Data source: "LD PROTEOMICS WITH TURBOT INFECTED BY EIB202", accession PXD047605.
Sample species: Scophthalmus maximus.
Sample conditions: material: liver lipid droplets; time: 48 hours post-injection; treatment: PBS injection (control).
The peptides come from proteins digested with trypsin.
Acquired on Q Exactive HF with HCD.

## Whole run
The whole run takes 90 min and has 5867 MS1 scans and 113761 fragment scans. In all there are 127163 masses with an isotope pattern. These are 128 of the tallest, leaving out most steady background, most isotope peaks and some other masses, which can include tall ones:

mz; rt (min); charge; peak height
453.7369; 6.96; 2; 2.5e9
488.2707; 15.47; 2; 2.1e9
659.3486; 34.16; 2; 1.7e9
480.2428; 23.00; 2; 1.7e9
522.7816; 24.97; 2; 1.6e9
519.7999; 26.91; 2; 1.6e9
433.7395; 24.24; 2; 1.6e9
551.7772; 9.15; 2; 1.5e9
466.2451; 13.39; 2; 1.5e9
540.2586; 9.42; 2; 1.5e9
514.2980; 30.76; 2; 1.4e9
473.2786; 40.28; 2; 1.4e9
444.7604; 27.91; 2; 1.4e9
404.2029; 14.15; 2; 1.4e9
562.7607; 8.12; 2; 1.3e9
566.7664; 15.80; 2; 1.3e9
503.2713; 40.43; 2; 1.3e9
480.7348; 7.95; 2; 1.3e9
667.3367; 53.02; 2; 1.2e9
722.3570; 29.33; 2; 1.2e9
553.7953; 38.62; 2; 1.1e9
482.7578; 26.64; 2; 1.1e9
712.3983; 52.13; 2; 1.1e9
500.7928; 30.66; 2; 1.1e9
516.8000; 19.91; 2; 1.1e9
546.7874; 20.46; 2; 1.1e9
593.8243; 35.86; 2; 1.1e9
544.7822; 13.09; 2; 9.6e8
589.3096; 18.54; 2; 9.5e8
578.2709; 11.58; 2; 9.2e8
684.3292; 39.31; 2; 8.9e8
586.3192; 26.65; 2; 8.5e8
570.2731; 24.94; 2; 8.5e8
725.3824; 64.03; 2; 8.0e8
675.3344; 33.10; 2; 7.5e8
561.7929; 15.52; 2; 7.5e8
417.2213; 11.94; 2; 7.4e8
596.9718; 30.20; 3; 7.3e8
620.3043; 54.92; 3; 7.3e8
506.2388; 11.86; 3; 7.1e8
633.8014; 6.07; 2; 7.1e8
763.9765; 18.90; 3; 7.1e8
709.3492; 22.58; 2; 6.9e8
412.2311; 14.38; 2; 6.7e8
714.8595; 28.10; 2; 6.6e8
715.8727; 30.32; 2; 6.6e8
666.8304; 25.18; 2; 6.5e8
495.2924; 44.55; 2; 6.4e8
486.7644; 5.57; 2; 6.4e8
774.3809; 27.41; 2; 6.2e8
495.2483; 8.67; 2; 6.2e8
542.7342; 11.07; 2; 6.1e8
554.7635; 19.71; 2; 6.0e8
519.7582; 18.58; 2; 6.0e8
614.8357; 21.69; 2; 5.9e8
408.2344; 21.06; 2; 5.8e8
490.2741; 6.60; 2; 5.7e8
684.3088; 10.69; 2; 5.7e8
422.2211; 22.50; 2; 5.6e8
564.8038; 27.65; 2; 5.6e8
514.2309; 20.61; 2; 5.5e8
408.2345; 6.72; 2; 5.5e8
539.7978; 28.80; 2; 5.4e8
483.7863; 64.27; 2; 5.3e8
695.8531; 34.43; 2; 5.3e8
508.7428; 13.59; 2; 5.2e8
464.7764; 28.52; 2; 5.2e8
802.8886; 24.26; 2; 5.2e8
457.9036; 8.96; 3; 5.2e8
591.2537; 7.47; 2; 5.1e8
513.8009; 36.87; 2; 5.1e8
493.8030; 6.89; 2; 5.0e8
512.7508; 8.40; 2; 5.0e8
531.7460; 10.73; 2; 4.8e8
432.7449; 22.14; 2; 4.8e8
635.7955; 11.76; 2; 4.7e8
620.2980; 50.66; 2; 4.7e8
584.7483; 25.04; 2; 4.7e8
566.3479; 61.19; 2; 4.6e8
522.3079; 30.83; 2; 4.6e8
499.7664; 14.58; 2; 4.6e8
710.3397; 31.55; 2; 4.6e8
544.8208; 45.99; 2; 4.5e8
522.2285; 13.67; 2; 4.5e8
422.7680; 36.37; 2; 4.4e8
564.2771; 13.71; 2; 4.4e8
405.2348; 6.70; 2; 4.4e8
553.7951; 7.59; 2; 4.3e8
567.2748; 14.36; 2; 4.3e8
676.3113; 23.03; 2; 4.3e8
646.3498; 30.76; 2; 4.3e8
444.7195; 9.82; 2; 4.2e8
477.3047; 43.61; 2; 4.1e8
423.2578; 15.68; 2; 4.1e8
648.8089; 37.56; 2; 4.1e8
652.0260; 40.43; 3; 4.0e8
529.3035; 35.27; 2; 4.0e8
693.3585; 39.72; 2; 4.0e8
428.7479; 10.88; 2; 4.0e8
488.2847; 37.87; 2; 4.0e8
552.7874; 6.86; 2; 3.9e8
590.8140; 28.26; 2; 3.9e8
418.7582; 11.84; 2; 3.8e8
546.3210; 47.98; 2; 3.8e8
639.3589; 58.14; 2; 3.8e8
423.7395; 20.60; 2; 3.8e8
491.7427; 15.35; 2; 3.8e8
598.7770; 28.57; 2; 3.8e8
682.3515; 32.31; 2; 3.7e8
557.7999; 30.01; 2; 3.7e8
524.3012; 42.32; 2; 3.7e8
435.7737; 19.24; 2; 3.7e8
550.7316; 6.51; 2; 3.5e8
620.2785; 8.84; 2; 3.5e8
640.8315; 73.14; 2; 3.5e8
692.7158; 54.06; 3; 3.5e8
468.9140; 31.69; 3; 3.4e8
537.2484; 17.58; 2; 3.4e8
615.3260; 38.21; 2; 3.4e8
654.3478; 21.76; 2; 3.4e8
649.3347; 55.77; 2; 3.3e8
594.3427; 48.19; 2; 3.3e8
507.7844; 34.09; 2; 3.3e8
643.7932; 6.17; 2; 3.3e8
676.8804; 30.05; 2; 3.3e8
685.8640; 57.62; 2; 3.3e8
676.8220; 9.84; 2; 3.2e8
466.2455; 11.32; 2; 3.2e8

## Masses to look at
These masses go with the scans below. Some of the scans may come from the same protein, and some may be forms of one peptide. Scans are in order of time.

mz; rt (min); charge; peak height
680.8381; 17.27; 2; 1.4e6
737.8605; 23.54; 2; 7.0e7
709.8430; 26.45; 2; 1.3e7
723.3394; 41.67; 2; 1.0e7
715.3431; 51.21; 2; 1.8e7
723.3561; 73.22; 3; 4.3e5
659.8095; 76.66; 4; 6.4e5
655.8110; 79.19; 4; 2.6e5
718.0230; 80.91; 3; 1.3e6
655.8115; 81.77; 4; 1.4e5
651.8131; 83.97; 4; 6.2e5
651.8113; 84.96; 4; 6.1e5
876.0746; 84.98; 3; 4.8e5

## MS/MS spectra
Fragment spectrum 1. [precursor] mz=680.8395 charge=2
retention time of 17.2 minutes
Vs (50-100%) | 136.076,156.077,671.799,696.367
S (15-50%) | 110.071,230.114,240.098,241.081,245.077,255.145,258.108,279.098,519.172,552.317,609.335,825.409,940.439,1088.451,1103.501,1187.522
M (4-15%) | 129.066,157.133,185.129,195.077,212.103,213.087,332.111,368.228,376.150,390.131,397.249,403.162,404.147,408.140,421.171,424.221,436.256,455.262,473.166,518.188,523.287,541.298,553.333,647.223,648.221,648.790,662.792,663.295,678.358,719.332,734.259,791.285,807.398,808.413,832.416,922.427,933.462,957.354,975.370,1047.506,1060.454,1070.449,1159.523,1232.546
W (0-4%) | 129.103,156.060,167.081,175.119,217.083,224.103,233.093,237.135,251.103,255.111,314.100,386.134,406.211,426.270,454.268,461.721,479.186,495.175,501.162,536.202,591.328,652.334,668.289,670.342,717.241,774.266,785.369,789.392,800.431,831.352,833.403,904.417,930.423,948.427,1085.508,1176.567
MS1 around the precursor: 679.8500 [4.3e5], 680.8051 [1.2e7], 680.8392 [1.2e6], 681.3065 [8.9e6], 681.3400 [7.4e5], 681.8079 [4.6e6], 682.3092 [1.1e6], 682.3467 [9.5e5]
Labelled peaks: 175.119 is y1, 719.332 is y6, 832.416 is y7, 933.462 is y8, 1047.506 is y9, 185.129 is b2, 1159.523 is y10-NH3, 157.133 is a2
Assignment: ALENTLAETENR
Match confidence: 50%
Alternatives: none
Protein: Keratin 93 (krt94, A0A6A4SY98) (or a close relative), if the peptide is right

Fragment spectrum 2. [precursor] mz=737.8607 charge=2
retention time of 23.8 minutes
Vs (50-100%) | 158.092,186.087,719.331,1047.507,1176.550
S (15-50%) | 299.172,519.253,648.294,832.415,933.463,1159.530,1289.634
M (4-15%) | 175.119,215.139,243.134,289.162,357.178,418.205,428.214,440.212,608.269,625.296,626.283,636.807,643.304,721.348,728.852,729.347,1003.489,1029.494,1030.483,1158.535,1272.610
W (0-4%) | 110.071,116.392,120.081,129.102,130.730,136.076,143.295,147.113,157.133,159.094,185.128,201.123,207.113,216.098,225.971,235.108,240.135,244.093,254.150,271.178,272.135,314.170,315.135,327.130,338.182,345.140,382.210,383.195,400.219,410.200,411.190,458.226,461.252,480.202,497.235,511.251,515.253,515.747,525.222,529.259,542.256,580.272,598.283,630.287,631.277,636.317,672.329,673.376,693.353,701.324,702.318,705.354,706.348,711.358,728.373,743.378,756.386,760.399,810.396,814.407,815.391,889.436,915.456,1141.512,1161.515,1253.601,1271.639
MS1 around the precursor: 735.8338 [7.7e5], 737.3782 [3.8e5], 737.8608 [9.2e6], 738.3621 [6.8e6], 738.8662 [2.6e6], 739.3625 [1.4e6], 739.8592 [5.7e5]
Labelled peaks: 175.119 is y1, 289.162 is y2, 418.205 is y3, 519.253 is y4, 648.294 is y5, 719.331 is y6, 832.415 is y7, 933.463 is y8, 1047.507 is y9, 1176.550 is y10, 1289.634 is y11, 186.087 is b2, 299.172 is b3, 428.214 is b4, 542.256 is b5, 643.304 is b6, 756.386 is b7, 272.135 is y2-NH3, 630.287 is y5-H2O, 701.324 is y6-H2O, 814.407 is y7-H2O, 815.391 is y7-NH3, 915.456 is y8-H2O, 458.226 is y8-H2O^2, 1029.494 is y9-H2O, 1030.483 is y9-NH3, 515.253 is y9-H2O^2, 515.747 is y9-NH3^2, 1158.535 is y10-H2O, 1159.530 is y10-NH3, 1272.610 is y11-NH3, 636.317 is y11-H2O^2, 636.807 is y11-NH3^2, 672.329 is y12-NH3^2, 410.200 is b4-H2O, 625.296 is b6-H2O, 626.283 is b6-NH3, 810.396 is b8-NH3, 158.092 is a2, 271.178 is a3, 400.219 is a4, 728.852 is p-H2O^2, 729.347 is p-NH3^2, 157.133 is internal-AL-CO, 185.128 is internal-AL, 215.139 is internal-TL, 216.098 is internal-NT, 243.134 is internal-LE, 244.093 is internal-EN, 314.170 is internal-ALE, 327.130 is internal-ENT-H2O, 345.140 is internal-ENT, 357.178 is internal-LEN, 159.094 is a2+i
Assignment: [Carbamidomethyl]-GALENTLAETENR
Match confidence: 70%
Alternatives: none
Protein: Keratin 93 (krt94, A0A6A4SY98) (or a close relative), if the peptide is right

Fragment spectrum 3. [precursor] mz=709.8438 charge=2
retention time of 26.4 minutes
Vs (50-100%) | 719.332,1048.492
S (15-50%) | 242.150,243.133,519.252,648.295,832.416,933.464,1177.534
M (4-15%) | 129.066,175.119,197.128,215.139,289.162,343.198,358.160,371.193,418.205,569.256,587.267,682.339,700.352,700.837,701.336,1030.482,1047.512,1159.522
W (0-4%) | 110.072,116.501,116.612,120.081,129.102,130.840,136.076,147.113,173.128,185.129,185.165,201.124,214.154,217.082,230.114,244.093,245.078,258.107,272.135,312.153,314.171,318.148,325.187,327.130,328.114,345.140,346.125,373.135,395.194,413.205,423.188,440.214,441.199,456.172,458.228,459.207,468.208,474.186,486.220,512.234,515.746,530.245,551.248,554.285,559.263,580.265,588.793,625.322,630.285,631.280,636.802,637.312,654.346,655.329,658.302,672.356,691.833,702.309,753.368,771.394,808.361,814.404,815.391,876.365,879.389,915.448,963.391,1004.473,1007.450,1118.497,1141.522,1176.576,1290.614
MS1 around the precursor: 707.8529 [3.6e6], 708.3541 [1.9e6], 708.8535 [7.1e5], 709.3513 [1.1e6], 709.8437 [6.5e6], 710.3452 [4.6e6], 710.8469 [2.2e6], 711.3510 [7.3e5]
Labelled peaks: 175.119 is y1, 289.162 is y2, 418.205 is y3, 519.252 is y4, 648.295 is y5, 719.332 is y6, 832.416 is y7, 933.464 is y8, 1048.492 is y9, 1177.534 is y10, 1290.614 is y11, 129.066 is b2, 242.150 is b3, 371.193 is b4, 486.220 is b5, 587.267 is b6, 700.352 is b7, 771.394 is b8, 272.135 is y2-NH3, 630.285 is y5-H2O, 702.309 is y6-NH3, 814.404 is y7-H2O, 815.391 is y7-NH3, 915.448 is y8-H2O, 458.228 is y8-H2O^2, 1030.482 is y9-H2O, 515.746 is y9-H2O^2, 1159.522 is y10-H2O, 580.265 is y10-H2O^2, 636.802 is y11-H2O^2, 468.208 is b5-H2O, 569.256 is b6-H2O, 682.339 is b7-H2O, 214.154 is a3, 343.198 is a4, 672.356 is a7, 700.837 is p-H2O^2, 185.129 is internal-AL, 197.128 is internal-TL-H2O, 215.139 is internal-TL, 217.082 is internal-N[Deamidated]T, 243.133 is internal-LE, 244.093 is internal-EN, 245.078 is internal-EN[Deamidated], 314.171 is internal-ALE, 327.130 is internal-TEN-H2O, 328.114 is internal-EN[Deamidated]T-H2O, 345.140 is internal-TEN, 346.125 is internal-EN[Deamidated]T, 358.160 is internal-LEN[Deamidated], 459.207 is internal-LEN[Deamidated]T, 474.186 is internal-ETEN, 701.336 is p-H2O^2+i
Assignment: GALEN[Deamidated]TLAETENR
Match confidence: 99%
Alternatives: none
Protein: Keratin 93 (krt94, A0A6A4SY98) (or a close relative)

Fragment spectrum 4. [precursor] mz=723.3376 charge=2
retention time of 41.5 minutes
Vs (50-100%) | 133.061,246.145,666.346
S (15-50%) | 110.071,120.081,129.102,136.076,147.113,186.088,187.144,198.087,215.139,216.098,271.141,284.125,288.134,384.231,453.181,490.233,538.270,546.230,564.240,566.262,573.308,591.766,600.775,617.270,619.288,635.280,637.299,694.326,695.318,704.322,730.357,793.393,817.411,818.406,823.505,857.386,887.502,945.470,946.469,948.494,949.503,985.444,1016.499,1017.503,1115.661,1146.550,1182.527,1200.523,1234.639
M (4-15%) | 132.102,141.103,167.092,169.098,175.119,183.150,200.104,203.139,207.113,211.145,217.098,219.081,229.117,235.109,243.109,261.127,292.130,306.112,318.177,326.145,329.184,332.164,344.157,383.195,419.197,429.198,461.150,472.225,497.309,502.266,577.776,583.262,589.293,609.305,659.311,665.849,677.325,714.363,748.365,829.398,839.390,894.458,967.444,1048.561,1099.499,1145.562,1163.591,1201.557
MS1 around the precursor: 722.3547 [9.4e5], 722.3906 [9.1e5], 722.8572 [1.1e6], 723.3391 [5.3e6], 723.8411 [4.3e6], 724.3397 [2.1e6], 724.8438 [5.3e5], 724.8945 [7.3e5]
Labelled peaks: 133.061 is y1, 246.145 is y2, 589.293 is y5, 235.109 is b2, 453.181 is b4, 566.262 is b5, 637.299 is b6, 694.326 is b7, 857.386 is b8, 985.444 is b9, 1099.499 is b10, 1200.523 is b11, 229.117 is y2-NH3, 329.184 is y3-H2O, 217.098 is b2-H2O, 288.134 is b3-H2O, 502.266 is b5-CH4SO, 619.288 is b6-H2O, 793.393 is b8-CH4SO, 839.390 is b8-H2O, 967.444 is b9-H2O, 1182.527 is b11-H2O, 207.113 is a2, 538.270 is a5, 609.305 is a6, 292.130 is internal-AGY, 306.112 is internal-SAM[Oxidation], 326.145 is internal-QNT-H2O, 332.164 is internal-AM[Oxidation]L, 344.157 is internal-QNT, 419.197 is internal-SAM[Oxidation]L, 120.081 is Imm-F, 136.076 is Imm-Y
Assignment: FSAM[Oxidation]LAGYQNTIN
Match confidence: 99%
Alternatives: none
Protein: Keratin 93 (krt94, A0A6A4SY98) (or a close relative)

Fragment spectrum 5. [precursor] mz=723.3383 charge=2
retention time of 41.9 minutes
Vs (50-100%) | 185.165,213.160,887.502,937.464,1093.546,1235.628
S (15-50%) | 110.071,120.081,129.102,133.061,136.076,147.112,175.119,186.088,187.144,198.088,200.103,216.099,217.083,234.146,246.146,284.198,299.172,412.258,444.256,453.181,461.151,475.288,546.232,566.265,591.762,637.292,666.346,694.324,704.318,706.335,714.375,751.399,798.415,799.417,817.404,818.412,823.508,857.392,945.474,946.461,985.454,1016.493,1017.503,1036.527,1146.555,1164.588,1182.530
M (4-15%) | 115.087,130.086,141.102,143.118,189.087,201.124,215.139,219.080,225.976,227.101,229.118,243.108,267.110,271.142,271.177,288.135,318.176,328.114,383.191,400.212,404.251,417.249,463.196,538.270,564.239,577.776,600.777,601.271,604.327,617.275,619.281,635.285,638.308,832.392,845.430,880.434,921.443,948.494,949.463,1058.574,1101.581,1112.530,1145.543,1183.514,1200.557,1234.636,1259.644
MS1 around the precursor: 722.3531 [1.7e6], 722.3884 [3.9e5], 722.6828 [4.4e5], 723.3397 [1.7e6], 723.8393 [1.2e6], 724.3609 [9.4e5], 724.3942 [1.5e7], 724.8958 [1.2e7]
The same precursor as scan 4 and at about the same time. Shared peaks include that scan's b4, b5, b6, b7, b8, b9, y1 and y2.
Labelled peaks: 133.061 is y1, 246.146 is y2, 453.181 is b4, 566.265 is b5, 637.292 is b6, 694.324 is b7, 857.392 is b8, 985.454 is b9, 229.118 is y2-NH3, 288.135 is b3-H2O, 921.443 is b9-CH4SO, 1182.530 is b11-H2O, 1183.514 is b11-NH3, 538.270 is a5, 120.081 is Imm-F, 136.076 is Imm-Y
Assignment: FSAM[Oxidation]LAGYQNTIN
Match confidence: 90%
Alternatives: none
Protein: Keratin 93 (krt94, A0A6A4SY98) (or a close relative)

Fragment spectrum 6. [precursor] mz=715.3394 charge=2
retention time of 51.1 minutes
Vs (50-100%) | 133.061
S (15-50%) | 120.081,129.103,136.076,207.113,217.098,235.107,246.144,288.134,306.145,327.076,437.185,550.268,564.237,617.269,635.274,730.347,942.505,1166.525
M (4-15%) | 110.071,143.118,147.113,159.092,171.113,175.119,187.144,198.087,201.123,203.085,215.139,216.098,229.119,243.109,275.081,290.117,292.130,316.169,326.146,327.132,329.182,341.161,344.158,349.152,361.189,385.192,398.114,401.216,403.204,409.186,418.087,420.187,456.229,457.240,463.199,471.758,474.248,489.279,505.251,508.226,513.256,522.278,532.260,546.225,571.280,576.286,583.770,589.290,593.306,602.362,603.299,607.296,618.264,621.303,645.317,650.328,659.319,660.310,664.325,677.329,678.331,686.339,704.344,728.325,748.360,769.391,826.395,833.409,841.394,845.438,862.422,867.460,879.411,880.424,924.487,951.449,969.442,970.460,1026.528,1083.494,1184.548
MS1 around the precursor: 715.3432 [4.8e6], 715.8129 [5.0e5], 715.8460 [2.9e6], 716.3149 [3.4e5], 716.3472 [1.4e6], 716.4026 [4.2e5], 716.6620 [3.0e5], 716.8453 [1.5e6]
Compared with scan 4, the neutral mass is about 16.00 Da lighter. Recurring here: scan 4's b2, y1, y2 and y5. Moved by the same mass: that scan's b4 to 437.185, b5 to 550.268, b6 to 621.303, b7 to 678.331, b8 to 841.394.
Labelled peaks: 133.061 is y1, 246.144 is y2, 589.290 is y5, 880.424 is y8, 235.107 is b2, 306.145 is b3, 437.185 is b4, 550.268 is b5, 621.303 is b6, 678.331 is b7, 841.394 is b8, 969.442 is b9, 1083.494 is b10, 1184.548 is b11, 229.119 is y2-NH3, 329.182 is y3-H2O, 571.280 is y5-H2O, 217.098 is b2-H2O, 288.134 is b3-H2O, 532.260 is b5-H2O, 603.299 is b6-H2O, 660.310 is b7-H2O, 951.449 is b9-H2O, 1166.525 is b11-H2O, 207.113 is a2, 522.278 is a5, 187.144 is internal-TI-CO, 198.087 is internal-NT-H2O, 203.085 is internal-AM, 215.139 is internal-TI, 216.098 is internal-NT, 243.109 is internal-QN, 290.117 is internal-SAM, 292.130 is internal-YQ, 316.169 is internal-AML, 326.146 is internal-QNT-H2O, 344.158 is internal-QNT, 349.152 is internal-GYQ, 420.187 is internal-AGYQ, 457.240 is internal-QNTI, 120.081 is Imm-F, 136.076 is Imm-Y
Assignment: FSAMLAGYQNTIN
Match confidence: 99%
Alternatives: none
Protein: Keratin 93 (krt94, A0A6A4SY98) (or a close relative)

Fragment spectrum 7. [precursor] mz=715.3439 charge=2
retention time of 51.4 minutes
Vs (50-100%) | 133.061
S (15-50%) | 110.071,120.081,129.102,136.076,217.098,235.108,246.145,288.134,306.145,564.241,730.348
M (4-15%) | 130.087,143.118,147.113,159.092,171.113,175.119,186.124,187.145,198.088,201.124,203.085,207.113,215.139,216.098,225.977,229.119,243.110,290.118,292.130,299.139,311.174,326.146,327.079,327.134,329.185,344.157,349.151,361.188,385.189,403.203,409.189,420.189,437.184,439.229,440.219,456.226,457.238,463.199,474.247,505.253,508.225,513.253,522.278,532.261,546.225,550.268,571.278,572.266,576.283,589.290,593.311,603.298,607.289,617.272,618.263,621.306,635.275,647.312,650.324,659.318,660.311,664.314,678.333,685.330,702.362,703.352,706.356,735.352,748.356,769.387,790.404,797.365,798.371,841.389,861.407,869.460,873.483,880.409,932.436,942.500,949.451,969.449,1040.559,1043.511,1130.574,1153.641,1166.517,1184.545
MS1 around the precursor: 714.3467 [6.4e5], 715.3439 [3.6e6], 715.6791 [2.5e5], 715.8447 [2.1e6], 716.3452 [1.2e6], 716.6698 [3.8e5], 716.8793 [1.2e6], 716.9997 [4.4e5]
The same precursor as scan 6 and at about the same time. Shared peaks include scan 6's b7, b8, b9, b11, y1, y2, y5 and y8.
Labelled peaks: 133.061 is y1, 246.145 is y2, 589.290 is y5, 880.409 is y8, 235.108 is b2, 306.145 is b3, 437.184 is b4, 550.268 is b5, 621.306 is b6, 678.333 is b7, 841.389 is b8, 969.449 is b9, 1184.545 is b11, 229.119 is y2-NH3, 329.185 is y3-H2O, 571.278 is y5-H2O, 572.266 is y5-NH3, 217.098 is b2-H2O, 288.134 is b3-H2O, 532.261 is b5-H2O, 603.298 is b6-H2O, 660.311 is b7-H2O, 1166.517 is b11-H2O, 207.113 is a2, 409.189 is a4, 522.278 is a5, 593.311 is a6, 187.145 is internal-TI-CO, 198.088 is internal-NT-H2O, 203.085 is internal-AM, 215.139 is internal-TI, 216.098 is internal-NT, 243.110 is internal-QN, 290.118 is internal-SAM, 292.130 is internal-YQ, 326.146 is internal-QNT-H2O, 344.157 is internal-QNT, 349.151 is internal-GYQ, 403.203 is internal-SAML, 420.189 is internal-AGYQ, 457.238 is internal-QNTI, 120.081 is Imm-F, 136.076 is Imm-Y
Assignment: FSAMLAGYQNTIN
Match confidence: 99%
Alternatives: none
Protein: Keratin 93 (krt94, A0A6A4SY98) (or a close relative)

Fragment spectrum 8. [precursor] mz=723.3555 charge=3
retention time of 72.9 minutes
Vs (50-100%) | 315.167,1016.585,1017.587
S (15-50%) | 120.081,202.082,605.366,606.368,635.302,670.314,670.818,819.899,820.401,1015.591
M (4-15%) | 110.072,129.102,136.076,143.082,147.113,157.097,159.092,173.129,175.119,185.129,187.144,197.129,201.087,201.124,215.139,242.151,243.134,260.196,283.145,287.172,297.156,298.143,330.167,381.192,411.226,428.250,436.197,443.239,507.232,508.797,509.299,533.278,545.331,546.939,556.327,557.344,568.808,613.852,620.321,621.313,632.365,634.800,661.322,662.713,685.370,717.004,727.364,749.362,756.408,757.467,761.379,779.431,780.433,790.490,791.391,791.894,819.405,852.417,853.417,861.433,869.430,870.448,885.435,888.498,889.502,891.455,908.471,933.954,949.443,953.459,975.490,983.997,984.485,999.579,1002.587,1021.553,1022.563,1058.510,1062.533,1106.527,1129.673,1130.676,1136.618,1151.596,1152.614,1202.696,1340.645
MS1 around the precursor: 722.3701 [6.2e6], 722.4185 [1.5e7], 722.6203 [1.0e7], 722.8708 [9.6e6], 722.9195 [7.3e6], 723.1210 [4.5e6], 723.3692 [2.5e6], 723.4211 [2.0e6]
Labelled peaks: 175.119 is y1, 436.197 is y3, 507.232 is y4, 620.321 is y5, 749.362 is y6, 820.401 is y7, 949.443 is y8, 1062.533 is y9, 761.379 is y13^2, 185.129 is b2, 242.151 is b3, 533.278 is b5, 975.490 is b9, 1106.527 is b10, 443.239 is y4-CH4SO, 685.370 is y6-CH4SO, 136.076 is Imm-Y
Assignment: LAGYQNTINMLEAELANM[Oxidation]R
Match confidence: 90%
Alternatives: none
Protein: Keratin 93 (krt94, A0A6A4SY98) (or a close relative)

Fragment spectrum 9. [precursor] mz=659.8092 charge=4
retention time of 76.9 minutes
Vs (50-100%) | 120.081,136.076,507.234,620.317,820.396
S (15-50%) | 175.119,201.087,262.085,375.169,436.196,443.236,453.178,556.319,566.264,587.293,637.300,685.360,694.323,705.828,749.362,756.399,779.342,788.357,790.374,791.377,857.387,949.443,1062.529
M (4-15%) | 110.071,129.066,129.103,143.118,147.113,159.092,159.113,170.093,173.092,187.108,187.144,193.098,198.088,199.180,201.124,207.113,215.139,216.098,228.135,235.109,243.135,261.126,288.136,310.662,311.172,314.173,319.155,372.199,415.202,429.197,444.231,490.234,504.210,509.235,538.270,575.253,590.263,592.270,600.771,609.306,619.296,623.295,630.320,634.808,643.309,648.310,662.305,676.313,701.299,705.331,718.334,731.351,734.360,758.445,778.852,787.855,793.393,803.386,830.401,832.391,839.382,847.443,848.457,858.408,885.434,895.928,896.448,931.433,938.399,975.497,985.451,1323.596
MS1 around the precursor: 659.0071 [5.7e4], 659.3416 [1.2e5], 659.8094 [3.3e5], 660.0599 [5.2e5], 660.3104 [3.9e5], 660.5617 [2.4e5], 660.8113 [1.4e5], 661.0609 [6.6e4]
Labelled peaks: 175.119 is y1, 436.196 is y3, 507.234 is y4, 620.317 is y5, 310.662 is y5^2, 749.362 is y6, 820.396 is y7, 949.443 is y8, 1062.529 is y9, 235.109 is b2, 372.199 is y3-CH4SO, 443.236 is y4-CH4SO, 556.319 is y5-CH4SO, 685.360 is y6-CH4SO, 731.351 is y6-H2O, 756.399 is y7-CH4SO, 803.386 is y7-NH3, 931.433 is y8-H2O, 718.334 is y12-NH3^2, 288.136 is b3-H2O, 207.113 is a2, 314.173 is internal-LEA, 120.081 is Imm-F, 136.076 is Imm-Y
Assignment: FSAMLAGYQNTINM[Dioxidation]LEAELANM[Oxidation]R
Match confidence: 40%
Alternatives: none
Protein: Keratin 93 (krt94, A0A6A4SY98) (or a close relative), if the peptide is right

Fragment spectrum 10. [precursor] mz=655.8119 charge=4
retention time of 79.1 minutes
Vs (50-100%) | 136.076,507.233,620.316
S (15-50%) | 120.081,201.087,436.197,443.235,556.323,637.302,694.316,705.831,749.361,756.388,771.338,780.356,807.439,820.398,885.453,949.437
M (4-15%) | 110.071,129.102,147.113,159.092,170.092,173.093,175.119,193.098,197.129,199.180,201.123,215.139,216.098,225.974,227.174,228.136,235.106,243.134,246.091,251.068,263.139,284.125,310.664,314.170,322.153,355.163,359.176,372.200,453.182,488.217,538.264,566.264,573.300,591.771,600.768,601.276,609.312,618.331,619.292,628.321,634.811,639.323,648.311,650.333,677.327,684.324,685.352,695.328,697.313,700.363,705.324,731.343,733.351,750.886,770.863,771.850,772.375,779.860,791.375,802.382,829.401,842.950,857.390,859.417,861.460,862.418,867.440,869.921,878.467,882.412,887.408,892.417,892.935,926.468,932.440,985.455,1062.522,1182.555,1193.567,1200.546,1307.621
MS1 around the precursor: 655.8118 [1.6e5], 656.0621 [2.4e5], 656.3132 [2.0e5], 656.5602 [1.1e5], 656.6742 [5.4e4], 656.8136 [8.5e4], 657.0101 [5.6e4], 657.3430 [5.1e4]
Relative to scan 8, this peptide measures about 452.17 Da heavier. Shared peaks include that scan's y1, y3, y4, y5, y6, y7, y8 and y9. Shifted by that mass: that scan's b2 to 637.302 (b6 here), b3 to 694.316 (b7 here), b5 to 985.455 (b9 here).
Labelled peaks: 175.119 is y1, 322.153 is y2, 436.197 is y3, 507.233 is y4, 620.316 is y5, 310.664 is y5^2, 749.361 is y6, 820.398 is y7, 949.437 is y8, 1062.522 is y9, 1193.567 is y10, 1307.621 is y11, 882.412 is y15^2, 235.106 is b2, 453.182 is b4, 566.264 is b5, 637.302 is b6, 694.316 is b7, 857.390 is b8, 985.455 is b9, 1200.546 is b11, 372.200 is y3-CH4SO, 443.235 is y4-CH4SO, 556.323 is y5-CH4SO, 731.343 is y6-H2O, 802.382 is y7-H2O, 573.300 is b6-CH4SO, 619.292 is b6-H2O, 173.093 is internal-EA-CO, 197.129 is internal-TI-H2O, 201.087 is internal-EA, 215.139 is internal-TI, 216.098 is internal-NT, 228.136 is internal-IN, 243.134 is internal-LE, 246.091 is internal-NM, 314.170 is internal-LEA, 359.176 is internal-INM, 488.217 is internal-NMLE, 120.081 is Imm-F, 136.076 is Imm-Y
Assignment: FSAM[Oxidation]LAGYQNTINMLEAELANM[Oxidation]R
Match confidence: 99%
Alternatives: none
Protein: Keratin 93 (krt94, A0A6A4SY98) (or a close relative)

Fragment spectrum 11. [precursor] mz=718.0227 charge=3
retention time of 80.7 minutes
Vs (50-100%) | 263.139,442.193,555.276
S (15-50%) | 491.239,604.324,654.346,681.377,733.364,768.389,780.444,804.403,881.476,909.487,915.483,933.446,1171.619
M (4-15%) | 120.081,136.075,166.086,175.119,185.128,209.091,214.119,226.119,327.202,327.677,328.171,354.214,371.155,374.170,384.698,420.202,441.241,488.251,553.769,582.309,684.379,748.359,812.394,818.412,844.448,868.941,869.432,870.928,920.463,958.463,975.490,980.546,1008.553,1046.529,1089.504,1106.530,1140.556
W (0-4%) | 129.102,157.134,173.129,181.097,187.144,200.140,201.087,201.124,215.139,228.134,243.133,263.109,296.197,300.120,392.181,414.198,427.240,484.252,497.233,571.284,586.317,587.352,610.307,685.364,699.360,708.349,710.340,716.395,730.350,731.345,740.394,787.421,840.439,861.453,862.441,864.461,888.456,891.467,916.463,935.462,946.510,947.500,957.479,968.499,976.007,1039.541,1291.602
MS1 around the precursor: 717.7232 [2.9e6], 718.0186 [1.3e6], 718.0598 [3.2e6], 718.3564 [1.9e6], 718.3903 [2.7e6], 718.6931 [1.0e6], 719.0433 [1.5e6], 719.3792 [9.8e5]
Compared with scan 8, the neutral mass is about 16.00 Da lighter. Shared peaks include scan 8's b2, b9, b10 and y1. Moved by the same mass: scan 8's y3 to 420.202, y4 to 491.239, y5 to 604.324, y6 to 733.364, y7 to 804.403.
Labelled peaks: 175.119 is y1, 420.202 is y3, 491.239 is y4, 604.324 is y5, 733.364 is y6, 804.403 is y7, 933.446 is y8, 1046.529 is y9, 1291.602 is y11, 185.128 is b2, 748.359 is b7, 861.453 is b8, 975.490 is b9, 1106.530 is b10, 730.350 is b7-H2O, 957.479 is b9-H2O, 958.463 is b9-NH3, 1089.504 is b10-NH3, 157.134 is a2, 947.500 is a9, 136.075 is Imm-Y
Assignment: LAGYQNTINMLEAELANMR
Match confidence: 99%
Alternatives: none
Protein: Keratin 93 (krt94, A0A6A4SY98) (or a close relative)

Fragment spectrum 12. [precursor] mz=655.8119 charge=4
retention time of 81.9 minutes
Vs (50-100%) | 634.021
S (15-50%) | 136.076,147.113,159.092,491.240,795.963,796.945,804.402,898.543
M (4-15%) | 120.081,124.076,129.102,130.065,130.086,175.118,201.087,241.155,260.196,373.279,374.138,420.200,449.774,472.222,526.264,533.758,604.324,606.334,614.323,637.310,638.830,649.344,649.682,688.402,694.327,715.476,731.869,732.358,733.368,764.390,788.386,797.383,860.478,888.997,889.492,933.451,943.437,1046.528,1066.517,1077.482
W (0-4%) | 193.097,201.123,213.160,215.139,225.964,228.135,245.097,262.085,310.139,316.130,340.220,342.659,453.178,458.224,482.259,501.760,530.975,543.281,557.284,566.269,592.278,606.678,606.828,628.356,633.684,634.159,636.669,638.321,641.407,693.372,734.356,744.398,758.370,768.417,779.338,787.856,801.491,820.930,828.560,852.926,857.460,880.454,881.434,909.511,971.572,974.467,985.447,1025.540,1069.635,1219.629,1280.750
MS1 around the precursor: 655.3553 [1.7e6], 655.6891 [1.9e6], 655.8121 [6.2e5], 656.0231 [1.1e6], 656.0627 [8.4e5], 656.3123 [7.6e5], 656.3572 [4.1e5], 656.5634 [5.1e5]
Same precursor as scan 10, but 3 min later. A modification may sit on another residue here, which would move the fragments between the two sites. Shared peaks include scan 10's b4, b5, b6, b7, b9 and y1.
Labelled peaks: 175.118 is y1, 420.200 is y3, 491.240 is y4, 604.324 is y5, 733.368 is y6, 804.402 is y7, 933.451 is y8, 1046.528 is y9, 453.178 is b4, 566.269 is b5, 637.310 is b6, 694.327 is b7, 985.447 is b9, 458.224 is y8-H2O^2, 120.081 is Imm-F, 136.076 is Imm-Y
Assignment: FSAM[Oxidation]LAGYQNTINM[Oxidation]LEAELANMR
Match confidence: 99%
Alternatives: none
Protein: Keratin 93 (krt94, A0A6A4SY98) (or a close relative)

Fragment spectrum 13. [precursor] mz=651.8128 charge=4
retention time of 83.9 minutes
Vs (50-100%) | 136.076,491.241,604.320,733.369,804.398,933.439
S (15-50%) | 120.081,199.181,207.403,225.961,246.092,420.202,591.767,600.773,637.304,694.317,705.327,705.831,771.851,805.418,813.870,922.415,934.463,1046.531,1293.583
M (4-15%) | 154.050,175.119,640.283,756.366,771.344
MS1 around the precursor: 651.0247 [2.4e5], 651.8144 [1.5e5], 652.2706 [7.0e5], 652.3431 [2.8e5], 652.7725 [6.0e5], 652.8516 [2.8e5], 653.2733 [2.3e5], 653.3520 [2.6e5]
Compared with scan 10, this peptide measures about 16.00 Da lighter. The peaks in common include scan 10's b6, b7 and y1. Shifted by that mass: that scan's y3 to 420.202, y4 to 491.241, y5 to 604.320, y6 to 733.369, y7 to 804.398.
Labelled peaks: 175.119 is y1, 420.202 is y3, 491.241 is y4, 604.320 is y5, 733.369 is y6, 804.398 is y7, 933.439 is y8, 1046.531 is y9, 637.304 is b6, 694.317 is b7, 246.092 is internal-NM, 120.081 is Imm-F, 136.076 is Imm-Y
Assignment: FSAM[Oxidation]LAGYQNTINMLEAELANMR
Match confidence: 90%
Alternatives: none
Protein: Keratin 93 (krt94, A0A6A4SY98) (or a close relative)

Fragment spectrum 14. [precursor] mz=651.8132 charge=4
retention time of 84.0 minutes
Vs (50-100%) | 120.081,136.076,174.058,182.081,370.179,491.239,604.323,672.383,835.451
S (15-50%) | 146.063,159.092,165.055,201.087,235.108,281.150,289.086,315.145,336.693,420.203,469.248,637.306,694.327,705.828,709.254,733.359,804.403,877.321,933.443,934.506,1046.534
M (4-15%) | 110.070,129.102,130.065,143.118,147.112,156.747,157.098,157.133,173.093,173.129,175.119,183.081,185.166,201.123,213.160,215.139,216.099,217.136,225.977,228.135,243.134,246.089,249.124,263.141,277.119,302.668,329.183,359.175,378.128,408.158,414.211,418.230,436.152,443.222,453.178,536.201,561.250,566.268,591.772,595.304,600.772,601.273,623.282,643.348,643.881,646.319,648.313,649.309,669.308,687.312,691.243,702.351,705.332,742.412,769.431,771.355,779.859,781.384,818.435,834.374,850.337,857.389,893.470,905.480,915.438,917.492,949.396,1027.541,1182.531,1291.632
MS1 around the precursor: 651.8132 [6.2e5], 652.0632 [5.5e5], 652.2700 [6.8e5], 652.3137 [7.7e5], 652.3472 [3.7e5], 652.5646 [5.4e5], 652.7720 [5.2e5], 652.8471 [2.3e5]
The same precursor as scan 13 and at about the same time. Recurring here: scan 13's y1, y3, y4, y5, y6, y7, y8 and y9.
Labelled peaks: 175.119 is y1, 420.203 is y3, 491.239 is y4, 604.323 is y5, 302.668 is y5^2, 733.359 is y6, 804.403 is y7, 933.443 is y8, 1046.534 is y9, 1291.632 is y11, 646.319 is y11^2, 235.108 is b2, 453.178 is b4, 566.268 is b5, 637.306 is b6, 694.327 is b7, 857.389 is b8, 915.438 is y8-H2O, 1182.531 is b11-H2O, 329.183 is internal-NTI, 359.175 is internal-INM, 120.081 is Imm-F, 136.076 is Imm-Y
Assignment: FSAM[Oxidation]LAGYQNTINMLEAELANMR
Match confidence: 99%
Alternatives: none
Protein: Keratin 93 (krt94, A0A6A4SY98) (or a close relative)

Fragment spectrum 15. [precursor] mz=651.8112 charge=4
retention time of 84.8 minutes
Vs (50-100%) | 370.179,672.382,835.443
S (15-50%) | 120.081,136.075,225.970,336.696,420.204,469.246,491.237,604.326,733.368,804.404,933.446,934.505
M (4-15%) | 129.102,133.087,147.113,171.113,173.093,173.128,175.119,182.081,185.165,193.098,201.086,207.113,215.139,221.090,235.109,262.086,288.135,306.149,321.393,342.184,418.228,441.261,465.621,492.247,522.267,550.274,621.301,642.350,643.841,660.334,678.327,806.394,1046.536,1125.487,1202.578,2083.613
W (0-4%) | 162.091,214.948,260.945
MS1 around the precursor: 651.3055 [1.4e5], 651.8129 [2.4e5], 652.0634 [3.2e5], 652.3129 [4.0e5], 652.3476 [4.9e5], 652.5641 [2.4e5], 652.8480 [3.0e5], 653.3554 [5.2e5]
Same precursor as scan 13. A modification may sit on another residue here, which would move the fragments between the two sites. The peaks in common include scan 13's y1, y3, y4, y5, y6, y7, y8 and y9.
Labelled peaks: 175.119 is y1, 420.204 is y3, 491.237 is y4, 604.326 is y5, 733.368 is y6, 804.404 is y7, 933.446 is y8, 1046.536 is y9, 235.109 is b2, 306.149 is b3, 550.274 is b5, 621.301 is b6, 678.327 is b7, 288.135 is b3-H2O, 207.113 is a2, 120.081 is Imm-F, 136.075 is Imm-Y
Assignment: FSAMLAGYQNTINM[Oxidation]LEAELANMR
Match confidence: 98%
Alternatives: none
Protein: Keratin 93 (krt94, A0A6A4SY98) (or a close relative)

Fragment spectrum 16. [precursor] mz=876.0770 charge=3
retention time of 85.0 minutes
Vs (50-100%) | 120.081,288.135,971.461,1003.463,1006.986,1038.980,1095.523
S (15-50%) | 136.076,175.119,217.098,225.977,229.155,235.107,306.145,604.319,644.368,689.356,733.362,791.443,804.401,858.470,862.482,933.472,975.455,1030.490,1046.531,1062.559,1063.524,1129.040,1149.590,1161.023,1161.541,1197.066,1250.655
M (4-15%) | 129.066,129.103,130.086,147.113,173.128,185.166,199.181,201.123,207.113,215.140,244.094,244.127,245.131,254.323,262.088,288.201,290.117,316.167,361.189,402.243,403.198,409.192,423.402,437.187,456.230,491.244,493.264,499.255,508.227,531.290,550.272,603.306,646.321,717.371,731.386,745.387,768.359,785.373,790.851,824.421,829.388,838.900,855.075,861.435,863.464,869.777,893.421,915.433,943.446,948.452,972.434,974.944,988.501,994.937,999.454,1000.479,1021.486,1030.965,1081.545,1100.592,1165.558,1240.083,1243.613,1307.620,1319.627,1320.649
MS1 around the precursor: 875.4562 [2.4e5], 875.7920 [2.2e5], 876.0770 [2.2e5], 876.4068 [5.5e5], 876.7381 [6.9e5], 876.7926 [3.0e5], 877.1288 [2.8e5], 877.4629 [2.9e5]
Labelled peaks: no assignments
Assignment: unknown

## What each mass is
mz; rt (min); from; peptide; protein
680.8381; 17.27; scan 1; ALENTLAETENR (only a guess); krt94 (or a close relative), if the peptide is right
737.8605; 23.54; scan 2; [Carbamidomethyl]-GALENTLAETENR (uncertain); krt94 (or a close relative), if the peptide is right
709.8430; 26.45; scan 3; GALEN[Deamidated]TLAETENR; krt94 (or a close relative)
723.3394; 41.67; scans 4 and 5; FSAM[Oxidation]LAGYQNTIN; krt94 (or a close relative)
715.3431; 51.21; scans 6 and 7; FSAMLAGYQNTIN; krt94 (or a close relative)
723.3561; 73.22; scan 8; LAGYQNTINMLEAELANM[Oxidation]R; krt94 (or a close relative)
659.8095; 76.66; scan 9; FSAMLAGYQNTINM[Dioxidation]LEAELANM[Oxidation]R (only a guess); krt94 (or a close relative), if the peptide is right
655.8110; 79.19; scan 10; FSAM[Oxidation]LAGYQNTINMLEAELANM[Oxidation]R; krt94 (or a close relative)
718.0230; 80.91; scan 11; LAGYQNTINMLEAELANMR; krt94 (or a close relative)
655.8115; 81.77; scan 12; FSAM[Oxidation]LAGYQNTINM[Oxidation]LEAELANMR; krt94 (or a close relative)
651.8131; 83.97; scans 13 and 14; FSAM[Oxidation]LAGYQNTINMLEAELANMR; krt94 (or a close relative)
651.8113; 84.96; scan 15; FSAMLAGYQNTINM[Oxidation]LEAELANMR; krt94 (or a close relative)
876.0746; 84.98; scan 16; no label; -

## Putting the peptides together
- Scans 3, 4, 5, 6, 7, 8, 10, 11, 12, 13, 14 and 15: 4 peptides of Keratin 93 (krt94, A0A6A4SY98). These scans cover residues 318-353 of its 410 residues. Scans 1, 2 and 9 may belong here too.